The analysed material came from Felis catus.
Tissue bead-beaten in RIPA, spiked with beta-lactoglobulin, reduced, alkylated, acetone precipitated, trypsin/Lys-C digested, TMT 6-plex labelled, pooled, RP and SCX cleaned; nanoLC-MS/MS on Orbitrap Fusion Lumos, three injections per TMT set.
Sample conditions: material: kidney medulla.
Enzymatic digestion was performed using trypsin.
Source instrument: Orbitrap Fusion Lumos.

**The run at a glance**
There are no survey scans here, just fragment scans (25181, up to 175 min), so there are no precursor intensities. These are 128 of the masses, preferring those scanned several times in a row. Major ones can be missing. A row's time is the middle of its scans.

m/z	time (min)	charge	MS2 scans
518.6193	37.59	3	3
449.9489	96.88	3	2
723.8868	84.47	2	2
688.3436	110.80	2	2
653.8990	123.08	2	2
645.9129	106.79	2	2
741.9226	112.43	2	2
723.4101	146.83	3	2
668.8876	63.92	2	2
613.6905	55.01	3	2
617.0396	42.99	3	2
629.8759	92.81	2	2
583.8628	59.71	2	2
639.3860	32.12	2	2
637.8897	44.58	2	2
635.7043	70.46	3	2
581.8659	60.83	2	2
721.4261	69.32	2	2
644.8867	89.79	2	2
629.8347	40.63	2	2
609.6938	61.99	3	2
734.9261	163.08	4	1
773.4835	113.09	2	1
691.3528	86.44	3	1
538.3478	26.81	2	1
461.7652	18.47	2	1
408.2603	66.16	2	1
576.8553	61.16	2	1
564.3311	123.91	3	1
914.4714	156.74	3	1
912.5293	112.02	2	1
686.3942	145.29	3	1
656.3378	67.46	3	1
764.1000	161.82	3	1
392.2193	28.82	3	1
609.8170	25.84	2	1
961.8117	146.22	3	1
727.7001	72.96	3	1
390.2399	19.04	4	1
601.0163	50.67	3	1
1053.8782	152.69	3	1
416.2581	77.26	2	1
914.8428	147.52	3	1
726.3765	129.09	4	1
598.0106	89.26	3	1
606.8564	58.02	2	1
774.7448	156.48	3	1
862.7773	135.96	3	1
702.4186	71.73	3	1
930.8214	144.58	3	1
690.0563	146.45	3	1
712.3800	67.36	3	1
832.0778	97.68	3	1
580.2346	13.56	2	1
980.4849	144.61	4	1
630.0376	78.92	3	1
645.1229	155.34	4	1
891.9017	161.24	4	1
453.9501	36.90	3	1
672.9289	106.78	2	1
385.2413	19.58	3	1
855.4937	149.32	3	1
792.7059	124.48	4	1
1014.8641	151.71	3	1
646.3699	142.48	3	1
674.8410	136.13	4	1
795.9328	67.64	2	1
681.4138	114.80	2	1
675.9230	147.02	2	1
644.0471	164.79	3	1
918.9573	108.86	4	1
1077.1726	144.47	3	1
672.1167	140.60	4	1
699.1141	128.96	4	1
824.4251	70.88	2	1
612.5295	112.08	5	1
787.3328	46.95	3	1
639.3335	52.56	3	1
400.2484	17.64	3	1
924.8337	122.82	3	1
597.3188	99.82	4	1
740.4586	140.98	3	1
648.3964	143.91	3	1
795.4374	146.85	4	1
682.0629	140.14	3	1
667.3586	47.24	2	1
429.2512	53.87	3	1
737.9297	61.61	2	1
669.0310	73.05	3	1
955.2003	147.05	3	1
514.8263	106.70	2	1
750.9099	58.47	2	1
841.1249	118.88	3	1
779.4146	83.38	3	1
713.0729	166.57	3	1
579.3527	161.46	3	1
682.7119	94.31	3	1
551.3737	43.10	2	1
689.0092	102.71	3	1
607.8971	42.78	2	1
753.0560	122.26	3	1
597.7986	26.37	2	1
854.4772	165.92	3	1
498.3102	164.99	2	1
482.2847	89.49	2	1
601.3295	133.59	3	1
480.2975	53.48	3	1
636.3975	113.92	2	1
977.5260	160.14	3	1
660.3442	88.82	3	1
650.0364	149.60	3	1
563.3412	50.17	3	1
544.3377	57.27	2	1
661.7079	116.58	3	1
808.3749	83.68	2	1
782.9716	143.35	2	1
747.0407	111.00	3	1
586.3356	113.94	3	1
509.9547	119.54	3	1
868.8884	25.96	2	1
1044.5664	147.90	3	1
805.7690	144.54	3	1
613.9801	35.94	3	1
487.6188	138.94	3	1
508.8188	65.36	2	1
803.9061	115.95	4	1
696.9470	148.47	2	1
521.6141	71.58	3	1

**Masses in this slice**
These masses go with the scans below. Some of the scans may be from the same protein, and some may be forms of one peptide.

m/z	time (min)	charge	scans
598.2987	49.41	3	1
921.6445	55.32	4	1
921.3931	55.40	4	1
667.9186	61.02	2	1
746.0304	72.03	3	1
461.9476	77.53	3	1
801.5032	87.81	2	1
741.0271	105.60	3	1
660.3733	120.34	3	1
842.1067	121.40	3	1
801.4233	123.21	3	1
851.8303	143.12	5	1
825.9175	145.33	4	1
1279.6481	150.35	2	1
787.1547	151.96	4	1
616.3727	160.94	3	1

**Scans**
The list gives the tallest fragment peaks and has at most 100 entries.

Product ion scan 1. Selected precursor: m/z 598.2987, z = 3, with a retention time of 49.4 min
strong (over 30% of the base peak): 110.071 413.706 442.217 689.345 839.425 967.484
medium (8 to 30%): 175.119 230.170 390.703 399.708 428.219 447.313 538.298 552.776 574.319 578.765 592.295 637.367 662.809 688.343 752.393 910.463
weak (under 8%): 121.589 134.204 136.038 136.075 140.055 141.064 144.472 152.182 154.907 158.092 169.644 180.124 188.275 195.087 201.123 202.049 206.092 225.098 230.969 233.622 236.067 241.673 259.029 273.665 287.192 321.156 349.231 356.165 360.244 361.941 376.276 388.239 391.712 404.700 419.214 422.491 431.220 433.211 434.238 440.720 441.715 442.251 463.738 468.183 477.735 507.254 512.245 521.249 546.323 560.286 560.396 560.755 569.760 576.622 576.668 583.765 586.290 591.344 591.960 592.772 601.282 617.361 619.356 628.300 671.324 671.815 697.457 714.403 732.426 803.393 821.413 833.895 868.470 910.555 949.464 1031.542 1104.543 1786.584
Assignments: 175.119: y1, 538.298: y4, 637.367: y5, 752.393: y6, 839.425: y7, 910.463: y8, 967.484: y9, 1104.543: y10, 552.776: y10(2+), 287.192: b1, 388.239: b2, 574.319: b3, 689.345: b4, 413.706: b5(2+), 442.217: b6(2+), 477.735: b7(2+), 521.249: b8(2+), 578.765: b9(2+), 628.300: b10(2+), 671.815: b11(2+), 158.092: y1-NH3, 321.156: y2-NH3, 434.238: y3-NH3, 619.356: y5-H2O, 821.413: y7-H2O, 601.282: y11-H2O(2+), 404.700: b5-H2O(2+), 433.211: b6-H2O(2+), 512.245: b8-H2O(2+), 569.760: b9-H2O(2+), 662.809: b11-H2O(2+), 360.244: a2, 546.323: a3, 592.295: parent-H2O(3+), 195.087: int(HG), 201.123: int(SL), 110.071: imm. H, 136.075: imm. Y, 230.170: whole tag
Leading candidate: [TMT6plex]-GTWDHGASDVSLYR
Assignment confidence: 99%

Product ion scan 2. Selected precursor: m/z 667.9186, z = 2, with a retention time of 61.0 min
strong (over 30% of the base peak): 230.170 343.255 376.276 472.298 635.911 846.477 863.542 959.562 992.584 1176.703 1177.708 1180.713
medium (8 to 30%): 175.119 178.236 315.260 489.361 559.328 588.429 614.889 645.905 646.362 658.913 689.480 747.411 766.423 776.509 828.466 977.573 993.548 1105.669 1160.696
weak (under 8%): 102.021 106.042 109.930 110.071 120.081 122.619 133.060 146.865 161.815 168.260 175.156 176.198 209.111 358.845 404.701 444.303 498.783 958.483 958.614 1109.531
Assignments: 376.276: y1, 489.361: y2, 588.429: y3, 689.480: y4, 776.509: y5, 863.542: y6, 992.584: y7, 343.255: b1, 472.298: b2, 559.328: b3, 646.362: b4, 747.411: b5, 846.477: b6, 959.562: b7, 828.466: b6-H2O, 315.260: a1, 444.303: a2, 658.913: parent-H2O(2+), 230.170: whole tag
Leading candidate: [TMT6plex]-LESSTVLK[TMT6plex]
Assignment confidence: 99%

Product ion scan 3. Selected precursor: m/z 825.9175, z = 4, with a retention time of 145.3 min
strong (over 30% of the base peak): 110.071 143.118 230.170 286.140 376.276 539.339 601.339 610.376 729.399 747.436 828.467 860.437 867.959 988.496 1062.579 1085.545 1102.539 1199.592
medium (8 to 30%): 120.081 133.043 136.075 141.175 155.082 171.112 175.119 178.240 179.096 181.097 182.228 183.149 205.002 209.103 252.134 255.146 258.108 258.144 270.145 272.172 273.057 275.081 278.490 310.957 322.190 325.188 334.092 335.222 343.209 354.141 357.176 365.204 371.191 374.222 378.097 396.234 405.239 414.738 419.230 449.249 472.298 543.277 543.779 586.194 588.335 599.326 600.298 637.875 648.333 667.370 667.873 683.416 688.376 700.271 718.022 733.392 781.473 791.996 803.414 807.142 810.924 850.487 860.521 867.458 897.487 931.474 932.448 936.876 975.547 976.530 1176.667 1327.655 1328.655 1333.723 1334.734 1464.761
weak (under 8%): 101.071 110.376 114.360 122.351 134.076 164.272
Assignments: 175.119: y1, 272.172: y2, 343.209: y3, 599.326: y6, 803.414: y8, 860.437: y9, 931.474: y10, 1085.545: y12, 543.277: y12(2+), 600.298: y14(2+), 1327.655: y16, 472.298: b2, 601.339: b3, 729.399: b4, 828.467: b5, 988.496: b6, 1102.539: b7, 1199.592: b8, 255.146: y2-NH3, 258.144: int(ISG), 325.188: int(NPI), 357.176: int(EQV), 371.191: int(LEQ), 101.071: imm. Q, 120.081: imm. F, 133.043: imm. C(cam), 136.075: imm. Y, 230.170: whole tag, 1328.655: y16 isotope
Leading candidate: [TMT6plex]-ELEQVC[Carbamidomethyl]NPIISGLYQGAGGPGAGGFGAQAPR
Assignment confidence: 99%

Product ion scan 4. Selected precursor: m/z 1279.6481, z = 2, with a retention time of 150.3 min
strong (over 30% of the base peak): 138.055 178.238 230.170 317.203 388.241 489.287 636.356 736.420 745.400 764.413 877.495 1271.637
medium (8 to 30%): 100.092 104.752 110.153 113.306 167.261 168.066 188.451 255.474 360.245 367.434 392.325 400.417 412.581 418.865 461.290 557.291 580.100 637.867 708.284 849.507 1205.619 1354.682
Assignments: 745.400: y6, 317.203: b1, 388.241: b2, 489.287: b3, 636.356: b4, 764.413: b5, 877.495: b6, 1354.682: b10, 360.245: a2, 461.290: a3, 736.420: a5, 849.507: a6, 230.170: whole tag
Leading candidate: [TMT6plex]-SATFQIQSFDIVC[Carbamidomethyl]SPVWTSR
Assignment confidence: 90%

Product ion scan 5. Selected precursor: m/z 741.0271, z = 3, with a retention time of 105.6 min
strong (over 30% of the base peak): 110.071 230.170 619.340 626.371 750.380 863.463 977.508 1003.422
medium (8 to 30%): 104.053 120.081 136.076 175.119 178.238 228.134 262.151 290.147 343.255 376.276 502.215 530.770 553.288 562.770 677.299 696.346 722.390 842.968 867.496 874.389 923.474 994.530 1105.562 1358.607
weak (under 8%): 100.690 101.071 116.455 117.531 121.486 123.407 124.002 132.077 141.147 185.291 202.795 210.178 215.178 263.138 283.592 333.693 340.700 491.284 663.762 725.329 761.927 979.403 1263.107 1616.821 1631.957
Assignments: 175.119: y1, 290.147: y2, 677.299: y5, 1003.422: y8, 502.215: y8(2+), 1358.607: y11, 491.284: b2, 619.340: b3, 750.380: b4, 863.463: b5, 977.508: b6, 1105.562: b7, 722.390: a4, 228.134: int(LN), 101.071: imm. Q, 104.053: imm. M, 110.071: imm. H, 120.081: imm. F, 136.076: imm. Y, 230.170: whole tag
Leading candidate: [TMT6plex]-FNQMLNQIPNDYHSN[Deamidated]R
Assignment confidence: 98%

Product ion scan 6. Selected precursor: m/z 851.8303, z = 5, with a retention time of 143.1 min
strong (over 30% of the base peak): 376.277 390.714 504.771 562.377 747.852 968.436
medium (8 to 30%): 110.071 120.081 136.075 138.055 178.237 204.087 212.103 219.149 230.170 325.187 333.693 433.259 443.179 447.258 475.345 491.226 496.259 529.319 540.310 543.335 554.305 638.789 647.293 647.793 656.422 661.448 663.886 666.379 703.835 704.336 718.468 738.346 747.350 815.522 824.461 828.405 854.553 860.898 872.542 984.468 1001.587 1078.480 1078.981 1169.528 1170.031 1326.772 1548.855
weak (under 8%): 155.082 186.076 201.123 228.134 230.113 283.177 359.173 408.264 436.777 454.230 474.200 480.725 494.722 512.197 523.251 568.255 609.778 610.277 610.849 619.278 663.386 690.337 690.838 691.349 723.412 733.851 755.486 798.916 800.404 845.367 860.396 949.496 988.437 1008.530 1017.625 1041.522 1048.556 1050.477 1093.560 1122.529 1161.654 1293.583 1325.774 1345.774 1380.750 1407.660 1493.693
Assignments: 376.277: y1, 475.345: y2, 562.377: y3, 661.448: y4, 718.468: y5, 815.522: y6, 408.264: y6(2+), 872.542: y7, 436.777: y7(2+), 1001.587: y8, 1325.774: y11, 663.386: y11(2+), 691.349: b5, 828.405: b6, 988.437: b7, 494.722: b7(2+), 568.255: b8(2+), 1293.583: b10, 647.293: b10(2+), 703.835: b11(2+), 1493.693: b12, 747.350: b12(2+), 860.396: b14(2+), 968.436: b16(2+), 1078.480: b18(2+), 609.778: b9-H2O(2+), 738.346: b12-H2O(2+), 1169.528: b20-H2O(2+), 212.103: int(GPG), 325.187: int(PNL), 443.179: int(PETD), 447.258: int(VTVF), 454.230: int(PNLE), 110.071: imm. H, 120.081: imm. F, 136.075: imm. Y, 230.170: whole tag, 610.277: b9-H2O(2+) isotope, 647.793: b10(2+) isotope, 663.886: y11(2+) isotope, 704.336: b11(2+) isotope, 747.852: b12(2+) isotope, 1078.981: b18(2+) isotope, 1170.031: b20-H2O(2+) isotope, 1326.772: y11 isotope
Leading candidate: [TMT6plex]-GSETSHC[Carbamidomethyl]FTGLSPETDYGVTVFVQTPNLEGPGVSVK[TMT6plex]
Assignment confidence: 99%

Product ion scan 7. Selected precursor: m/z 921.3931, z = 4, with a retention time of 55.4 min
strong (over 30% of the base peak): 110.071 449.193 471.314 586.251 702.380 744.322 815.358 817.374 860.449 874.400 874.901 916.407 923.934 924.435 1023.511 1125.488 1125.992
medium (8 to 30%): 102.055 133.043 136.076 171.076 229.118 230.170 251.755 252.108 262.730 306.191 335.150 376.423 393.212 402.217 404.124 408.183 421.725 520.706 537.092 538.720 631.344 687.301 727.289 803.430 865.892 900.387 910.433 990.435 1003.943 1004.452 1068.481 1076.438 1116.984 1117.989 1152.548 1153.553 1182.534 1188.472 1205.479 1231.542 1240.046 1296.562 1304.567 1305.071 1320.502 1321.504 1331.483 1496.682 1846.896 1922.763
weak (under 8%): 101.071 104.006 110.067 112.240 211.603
Assignments: 335.150: y2, 449.193: y3, 586.251: y4, 687.301: y5, 744.322: y6, 815.358: y7, 408.183: y7(2+), 916.407: y8, 1076.438: y9, 538.720: y9(2+), 1205.479: y10, 1320.502: y11, 471.314: b2, 631.344: b3, 702.380: b4, 803.430: b5, 860.449: b6, 1023.511: b7, 1152.548: b8, 1496.682: b11, 817.374: b12(2+), 874.400: b13(2+), 923.934: b14(2+), 1003.943: b15(2+), 1125.488: b17(2+), 727.289: y6-NH3, 865.892: b13-NH3(2+), 1116.984: b17-NH3(2+), 229.118: int(DI), 252.108: int(HN), 404.124: int(C[Carbamidomethyl]QD), 101.071: imm. Q, 102.055: imm. E, 110.071: imm. H, 133.043: imm. C(cam), 136.076: imm. Y, 230.170: whole tag, 874.901: b13(2+) isotope, 924.435: b14(2+) isotope, 1004.452: b15(2+) isotope, 1153.553: b8 isotope, 1321.504: y11 isotope
Leading candidate: [TMT6plex]-IQC[Carbamidomethyl]ATGYEQSEHNVC[Carbamidomethyl]QDIDEC[Carbamidomethyl]TAGTHNC[Carbamidomethyl]R
Assignment confidence: 99%

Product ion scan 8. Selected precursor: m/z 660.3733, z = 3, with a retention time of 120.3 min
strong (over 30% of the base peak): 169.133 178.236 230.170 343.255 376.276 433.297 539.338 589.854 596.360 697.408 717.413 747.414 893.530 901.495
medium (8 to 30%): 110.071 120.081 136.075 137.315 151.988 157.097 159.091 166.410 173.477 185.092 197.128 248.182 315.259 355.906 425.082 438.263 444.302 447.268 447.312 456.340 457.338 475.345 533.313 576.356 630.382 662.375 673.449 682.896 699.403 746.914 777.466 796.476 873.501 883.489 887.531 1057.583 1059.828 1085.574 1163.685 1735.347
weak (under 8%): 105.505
Assignments: 376.276: y1, 539.338: y2, 596.360: y3, 697.408: y4, 796.476: y5, 893.530: y6, 447.268: y6(2+), 343.255: b1, 444.302: b2, 630.382: b3, 717.413: b4, 901.495: b6, 1085.574: b8, 438.263: y6-H2O(2+), 699.403: b4-H2O, 883.489: b6-H2O, 315.259: a1, 873.501: a6, 1057.583: a8, 157.097: int(SP-CO), 169.133: int(PV-CO), 185.092: int(SP), 197.128: int(PV), 136.075: imm. Y, 159.091: imm. W, 230.170: whole tag
Leading candidate: [TMT6plex]-LTWSPSPSPVTGYK[TMT6plex] picked at isotope +1
Assignment confidence: 99%

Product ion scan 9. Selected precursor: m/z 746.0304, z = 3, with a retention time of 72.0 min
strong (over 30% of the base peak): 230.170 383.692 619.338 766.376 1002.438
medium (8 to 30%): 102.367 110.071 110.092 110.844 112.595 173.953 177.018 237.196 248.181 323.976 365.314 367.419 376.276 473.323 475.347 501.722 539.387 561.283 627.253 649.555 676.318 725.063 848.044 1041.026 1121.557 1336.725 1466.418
Assignments: 676.318: y5, 1002.438: y8, 501.722: y8(2+), 619.338: b3, 766.376: b4, 1121.557: b7, 627.253: int(PNDYH), 110.071: imm. H, 230.170: whole tag
Leading candidate: [TMT6plex]-FNQM[Oxidation]LNQIPNDYHSNR
Assignment confidence: 90%

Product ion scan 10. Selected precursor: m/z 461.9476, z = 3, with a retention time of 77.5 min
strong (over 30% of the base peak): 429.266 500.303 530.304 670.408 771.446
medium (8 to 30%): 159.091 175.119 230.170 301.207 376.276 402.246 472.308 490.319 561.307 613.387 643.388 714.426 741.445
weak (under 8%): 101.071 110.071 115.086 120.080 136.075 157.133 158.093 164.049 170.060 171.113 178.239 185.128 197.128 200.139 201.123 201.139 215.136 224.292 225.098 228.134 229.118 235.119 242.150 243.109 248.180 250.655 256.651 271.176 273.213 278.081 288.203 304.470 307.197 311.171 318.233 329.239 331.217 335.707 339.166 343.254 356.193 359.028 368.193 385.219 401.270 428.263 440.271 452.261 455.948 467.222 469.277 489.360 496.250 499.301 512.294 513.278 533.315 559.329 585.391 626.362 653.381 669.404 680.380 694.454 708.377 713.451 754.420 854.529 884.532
Assignments: 175.119: y1, 288.203: y2, 402.246: y3, 530.304: y4, 643.388: y5, 714.426: y6, 771.446: y7, 884.532: y8, 301.207: b1, 429.266: b2, 500.303: b3, 613.387: b4, 670.408: b5, 741.445: b6, 854.529: b7, 158.093: y1-NH3, 271.176: y2-NH3, 385.219: y3-NH3, 512.294: y4-H2O, 513.278: y4-NH3, 626.362: y5-NH3, 754.420: y7-NH3, 653.381: b5-NH3, 273.213: a1, 401.270: a2, 472.308: a3, 585.391: a4, 713.451: a6, 455.948: parent-H2O(3+), 157.133: int(AL-CO), 171.113: int(LG), 185.128: int(AL), 200.139: int(NI-CO), 228.134: int(NI), 242.150: int(LQ), 243.109: int(QN), 356.193: int(LQN), 469.277: int(LQNI), 101.071: imm. Q, 230.170: whole tag
Leading candidate: [TMT6plex]-AQALGALQNIR
Assignment confidence: 99%

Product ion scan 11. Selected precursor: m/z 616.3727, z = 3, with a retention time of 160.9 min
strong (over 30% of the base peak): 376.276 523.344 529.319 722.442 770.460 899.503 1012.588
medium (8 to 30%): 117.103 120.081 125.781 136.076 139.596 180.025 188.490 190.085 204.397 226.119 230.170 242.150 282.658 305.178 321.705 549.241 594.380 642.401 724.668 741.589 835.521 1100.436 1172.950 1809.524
Assignments: 376.276: y1, 523.344: y2, 594.380: y3, 722.442: y4, 835.521: y5, 529.319: b3, 642.401: b4, 770.460: b5, 899.503: b6, 1012.588: b7, 242.150: int(LQ), 120.081: imm. F, 230.170: whole tag
Leading candidate: [TMT6plex]-ALDLQEIIQAFK[TMT6plex]
Assignment confidence: 99%

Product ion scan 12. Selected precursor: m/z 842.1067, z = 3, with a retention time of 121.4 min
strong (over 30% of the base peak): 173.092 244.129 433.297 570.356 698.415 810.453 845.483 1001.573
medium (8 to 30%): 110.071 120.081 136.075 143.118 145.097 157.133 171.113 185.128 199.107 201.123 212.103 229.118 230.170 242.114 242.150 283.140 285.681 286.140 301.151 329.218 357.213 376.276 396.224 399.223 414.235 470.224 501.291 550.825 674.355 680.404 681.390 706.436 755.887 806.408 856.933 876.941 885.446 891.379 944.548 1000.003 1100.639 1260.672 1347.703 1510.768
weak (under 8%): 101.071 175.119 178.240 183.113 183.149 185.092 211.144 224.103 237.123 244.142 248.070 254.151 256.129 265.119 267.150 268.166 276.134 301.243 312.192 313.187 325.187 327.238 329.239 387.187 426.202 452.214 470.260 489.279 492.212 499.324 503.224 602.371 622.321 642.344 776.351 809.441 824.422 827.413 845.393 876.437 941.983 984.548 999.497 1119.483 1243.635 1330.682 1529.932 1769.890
Assignments: 376.276: y1, 433.297: y2, 570.356: y3, 285.681: y3(2+), 698.415: y4, 845.483: y5, 944.548: y6, 1001.573: y7, 501.291: y7(2+), 1100.639: y8, 550.825: y8(2+), 1260.672: y9, 1347.703: y10, 674.355: y10(2+), 1510.768: y11, 755.887: y11(2+), 806.408: y12(2+), 856.933: y13(2+), 1769.890: y14, 885.446: y14(2+), 941.983: y15(2+), 999.497: y16(2+), 173.092: b2, 244.129: b3, 357.213: b4, 414.235: b5, 642.344: b7, 680.404: y4-H2O, 681.390: y4-NH3, 984.548: y7-NH3, 1243.635: y9-NH3, 622.321: y9-NH3(2+), 1330.682: y10-NH3, 876.437: y14-H2O(2+), 396.224: b5-H2O, 145.097: a2, 329.218: a4, 143.118: int(IG-CO), 157.133: int(AI-CO), 171.113: int(IG), 185.128: int(AI), 201.123: int(ID-CO), 229.118: int(ID), 237.123: int(TY-CO), 242.150: int(AIG), 248.070: int(SC[Carbamidomethyl]), 265.119: int(TY), 276.134: int(FQ), 286.140: int(GID), 313.187: int(AAIG), 387.187: int(DLGT), 399.223: int(IGID), 101.071: imm. Q, 110.071: imm. H, 120.081: imm. F, 136.075: imm. Y, 230.170: whole tag, 876.941: y14-H2O(2+) isotope, 1000.003: y16(2+) isotope
Leading candidate: TAAIGIDLGTTYSC[Carbamidomethyl]VGVFQHGK[TMT6plex]
Assignment confidence: 99%

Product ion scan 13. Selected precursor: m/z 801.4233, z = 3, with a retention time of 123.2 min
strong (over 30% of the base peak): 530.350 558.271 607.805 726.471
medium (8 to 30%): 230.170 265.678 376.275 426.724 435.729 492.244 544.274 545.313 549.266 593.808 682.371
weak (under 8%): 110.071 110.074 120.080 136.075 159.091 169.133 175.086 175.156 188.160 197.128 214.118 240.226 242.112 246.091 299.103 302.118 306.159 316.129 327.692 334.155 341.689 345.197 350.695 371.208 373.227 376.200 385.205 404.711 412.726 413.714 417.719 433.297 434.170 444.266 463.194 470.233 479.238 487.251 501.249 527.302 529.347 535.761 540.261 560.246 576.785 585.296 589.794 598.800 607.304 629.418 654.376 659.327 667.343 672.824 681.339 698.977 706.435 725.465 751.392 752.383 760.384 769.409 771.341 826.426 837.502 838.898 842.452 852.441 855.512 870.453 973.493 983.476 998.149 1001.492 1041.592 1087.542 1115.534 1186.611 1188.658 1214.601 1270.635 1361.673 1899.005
Assignments: 376.275: y1, 433.297: y2, 530.350: y3, 265.678: y3(2+), 629.418: y4, 726.471: y5, 855.512: y6, 1041.592: y7, 1188.658: y8, 345.197: b1, 444.266: b2, 545.313: b3, 682.371: b4, 341.689: b4(2+), 769.409: b5, 385.205: b5(2+), 870.453: b6, 435.729: b6(2+), 1001.492: b7, 501.249: b7(2+), 1115.534: b8, 558.271: b8(2+), 1214.601: b9, 607.805: b9(2+), 1361.673: b10, 681.339: b10(2+), 838.898: b12(2+), 837.502: y6-H2O, 527.302: b3-H2O, 751.392: b5-H2O, 376.200: b5-H2O(2+), 852.441: b6-H2O, 426.724: b6-H2O(2+), 983.476: b7-H2O, 492.244: b7-H2O(2+), 549.266: b8-H2O(2+), 598.800: b9-H2O(2+), 672.824: b10-NH3(2+), 654.376: a4, 842.452: a6, 973.493: a7, 1087.542: a8, 1186.611: a9, 169.133: int(PV-CO), 197.128: int(PV), 214.118: int(NV), 246.091: int(MN), 306.159: int(FW-CO), 316.129: int(WE), 334.155: int(FW), 434.170: int(STMN), 463.194: int(FWE), 560.246: int(FWEP), 110.071: imm. H, 120.080: imm. F, 159.091: imm. W, 230.170: whole tag
Leading candidate: [TMT6plex]-DVTHSTMNVFWEPVPGK[TMT6plex]
Assignment confidence: 99%

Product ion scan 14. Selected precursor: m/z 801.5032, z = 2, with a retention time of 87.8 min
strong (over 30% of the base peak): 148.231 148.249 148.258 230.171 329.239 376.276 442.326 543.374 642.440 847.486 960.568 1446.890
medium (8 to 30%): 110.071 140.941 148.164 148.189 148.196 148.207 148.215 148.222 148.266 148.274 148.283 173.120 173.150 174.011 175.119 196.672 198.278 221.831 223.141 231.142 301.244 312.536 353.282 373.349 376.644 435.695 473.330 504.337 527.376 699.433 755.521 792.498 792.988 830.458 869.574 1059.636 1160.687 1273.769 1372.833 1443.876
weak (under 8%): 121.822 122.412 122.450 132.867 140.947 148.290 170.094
Assignments: 376.276: y1, 504.337: y2, 847.486: y5, 960.568: y6, 1059.636: y7, 1160.687: y8, 1273.769: y9, 329.239: b1, 442.326: b2, 543.374: b3, 642.440: b4, 755.521: b5, 869.574: b6, 830.458: y5-NH3, 301.244: a1, 792.498: parent-H2O(2+), 792.988: parent-NH3(2+), 230.171: whole tag
Leading candidate: [TMT6plex]-VLTVINQTQK[TMT6plex]
Assignment confidence: 99%

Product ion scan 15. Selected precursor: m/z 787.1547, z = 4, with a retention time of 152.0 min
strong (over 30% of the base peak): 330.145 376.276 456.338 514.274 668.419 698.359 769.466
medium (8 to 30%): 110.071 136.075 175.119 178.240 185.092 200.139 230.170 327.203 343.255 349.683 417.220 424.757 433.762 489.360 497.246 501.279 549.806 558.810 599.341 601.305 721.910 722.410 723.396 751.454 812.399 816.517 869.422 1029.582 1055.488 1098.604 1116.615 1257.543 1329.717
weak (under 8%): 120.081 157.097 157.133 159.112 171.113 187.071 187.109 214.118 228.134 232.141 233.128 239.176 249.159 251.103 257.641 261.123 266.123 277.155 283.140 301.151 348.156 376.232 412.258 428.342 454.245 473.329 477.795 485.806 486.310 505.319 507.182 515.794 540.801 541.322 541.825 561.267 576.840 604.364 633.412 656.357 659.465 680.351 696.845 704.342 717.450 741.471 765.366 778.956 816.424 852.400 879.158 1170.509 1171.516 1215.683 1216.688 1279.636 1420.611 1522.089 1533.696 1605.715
Assignments: 175.119: y1, 232.141: y2, 417.220: y4, 514.274: y5, 257.641: y5(2+), 601.305: y6, 698.359: y7, 349.683: y7(2+), 812.399: y8, 869.422: y9, 1055.488: y11, 1170.509: y12, 1257.543: y13, 1420.611: y14, 1533.696: y15, 852.400: y17(2+), 343.255: b1, 456.338: b2, 668.419: b4, 769.466: b5, 1029.582: b7, 1116.615: b8, 1215.683: b9, 1329.717: b10, 497.246: y5-NH3, 680.351: y7-H2O, 751.454: b5-H2O, 1098.604: b8-H2O, 428.342: a2, 741.471: a5, 157.097: int(PS-CO), 159.112: int(SV-CO), 171.113: int(VA), 185.092: int(PS), 187.071: int(GE), 187.109: int(SV), 200.139: int(NI-CO), 214.118: int(VN), 228.134: int(NI), 233.128: int(PY-CO), 249.159: int(LY-CO), 251.103: int(YS), 261.123: int(PY), 277.155: int(LY), 283.140: int(PGQ), 301.151: int(SVN), 327.203: int(VNI), 330.145: int(PYS-H2O), 348.156: int(PYS), 561.267: int(PYSVN), 136.075: imm. Y, 230.170: whole tag, 1171.516: y12 isotope, 1216.688: b9 isotope
Leading candidate: [TMT6plex]-LIPDTPYSVNIVALYSDGEGNPSPGQGR
Assignment confidence: 99%

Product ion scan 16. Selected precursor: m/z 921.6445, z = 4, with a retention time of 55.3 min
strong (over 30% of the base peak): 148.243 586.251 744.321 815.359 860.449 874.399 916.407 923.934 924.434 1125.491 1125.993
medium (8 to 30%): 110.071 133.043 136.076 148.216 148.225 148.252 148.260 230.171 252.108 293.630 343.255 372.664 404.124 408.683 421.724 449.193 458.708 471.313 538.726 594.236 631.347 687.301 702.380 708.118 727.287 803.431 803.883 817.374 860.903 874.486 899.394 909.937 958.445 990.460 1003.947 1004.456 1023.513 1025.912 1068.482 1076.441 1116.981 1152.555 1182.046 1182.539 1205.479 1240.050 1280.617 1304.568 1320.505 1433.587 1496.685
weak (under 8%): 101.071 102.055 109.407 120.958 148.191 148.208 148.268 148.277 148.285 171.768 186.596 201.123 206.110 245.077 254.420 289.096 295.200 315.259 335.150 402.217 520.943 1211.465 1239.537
Assignments: 335.150: y2, 449.193: y3, 586.251: y4, 293.630: y4(2+), 687.301: y5, 744.321: y6, 372.664: y6(2+), 815.359: y7, 916.407: y8, 458.708: y8(2+), 1076.441: y9, 538.726: y9(2+), 1205.479: y10, 1320.505: y11, 1433.587: y12, 343.255: b1, 471.313: b2, 631.347: b3, 702.380: b4, 803.431: b5, 860.449: b6, 1023.513: b7, 1152.555: b8, 1280.617: b9, 1496.685: b11, 817.374: b12(2+), 874.399: b13(2+), 923.934: b14(2+), 1003.947: b15(2+), 1125.491: b17(2+), 1239.537: b19(2+), 727.287: y6-NH3, 594.236: y10-H2O(2+), 1116.981: b17-NH3(2+), 315.259: a1, 245.077: int(DE), 252.108: int(HN), 289.096: int(QC[Carbamidomethyl]), 404.124: int(C[Carbamidomethyl]QD), 101.071: imm. Q, 102.055: imm. E, 110.071: imm. H, 133.043: imm. C(cam), 136.076: imm. Y, 230.171: whole tag, 924.434: b14(2+) isotope, 1004.456: b15(2+) isotope, 1125.993: b17(2+) isotope
Leading candidate: [TMT6plex]-IQC[Carbamidomethyl]ATGYEQSEHNVC[Carbamidomethyl]QDIDEC[Carbamidomethyl]TAGTHNC[Carbamidomethyl]R picked at isotope +1
Assignment confidence: 90%

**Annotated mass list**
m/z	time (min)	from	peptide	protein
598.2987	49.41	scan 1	[TMT6plex]-GTWDHGASDVSLYR	COL12A1
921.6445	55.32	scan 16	[TMT6plex]-IQC[Carbamidomethyl]ATGYEQSEHNVC[Carbamidomethyl]QDIDEC[Carbamidomethyl]TAGTHNC[Carbamidomethyl]R picked at isotope +1	EFEMP1
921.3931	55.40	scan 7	[TMT6plex]-IQC[Carbamidomethyl]ATGYEQSEHNVC[Carbamidomethyl]QDIDEC[Carbamidomethyl]TAGTHNC[Carbamidomethyl]R	EFEMP1
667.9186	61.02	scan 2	[TMT6plex]-LESSTVLK[TMT6plex]	COL12A1
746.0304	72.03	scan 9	[TMT6plex]-FNQM[Oxidation]LNQIPNDYHSNR	COL12A1
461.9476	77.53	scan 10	[TMT6plex]-AQALGALQNIR	COL12A1
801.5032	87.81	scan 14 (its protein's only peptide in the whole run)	[TMT6plex]-VLTVINQTQK[TMT6plex]	RPL35 (rests on one peptide)
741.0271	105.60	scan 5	[TMT6plex]-FNQMLNQIPNDYHSN[Deamidated]R	COL12A1
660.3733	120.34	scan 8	[TMT6plex]-LTWSPSPSPVTGYK[TMT6plex] picked at isotope +1	COL12A1
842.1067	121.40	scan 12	TAAIGIDLGTTYSC[Carbamidomethyl]VGVFQHGK[TMT6plex]	Heat shock protein family A (Hsp70) member 1B (A0ABI7Y0D6)
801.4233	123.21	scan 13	[TMT6plex]-DVTHSTMNVFWEPVPGK[TMT6plex]	COL12A1
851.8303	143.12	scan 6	[TMT6plex]-GSETSHC[Carbamidomethyl]FTGLSPETDYGVTVFVQTPNLEGPGVSVK[TMT6plex]	COL12A1
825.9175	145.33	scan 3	[TMT6plex]-ELEQVC[Carbamidomethyl]NPIISGLYQGAGGPGAGGFGAQAPR	Heat shock protein family A (Hsp70) member 1B (A0ABI7Y0D6)
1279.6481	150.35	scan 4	[TMT6plex]-SATFQIQSFDIVC[Carbamidomethyl]SPVWTSR	COL12A1
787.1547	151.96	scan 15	[TMT6plex]-LIPDTPYSVNIVALYSDGEGNPSPGQGR	COL12A1
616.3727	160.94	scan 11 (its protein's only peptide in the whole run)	[TMT6plex]-ALDLQEIIQAFK[TMT6plex]	Truncated tri-partite motif protein 5 (C6KED5) (rests on one peptide)

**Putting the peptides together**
- Scans 1, 2, 4, 5, 6, 8, 9, 10, 13 and 15: 9 peptides of Collagen type XII alpha 1 chain (COL12A1, A0ABI7XGY5). These scans cover residues 352-365, 1435-1442, 1576-1592, 1672-1685, 1993-2020, 2251-2286, 2384-2394, 2697-2716 and 2922-2937 of its 3062 residues.
- Scans 3 and 12: 2 peptides of Heat shock protein family A (Hsp70) member 1B (LOC105260573, A0ABI7Y0D6). These scans cover residues 4-25 and 598-628 of its 641 residues.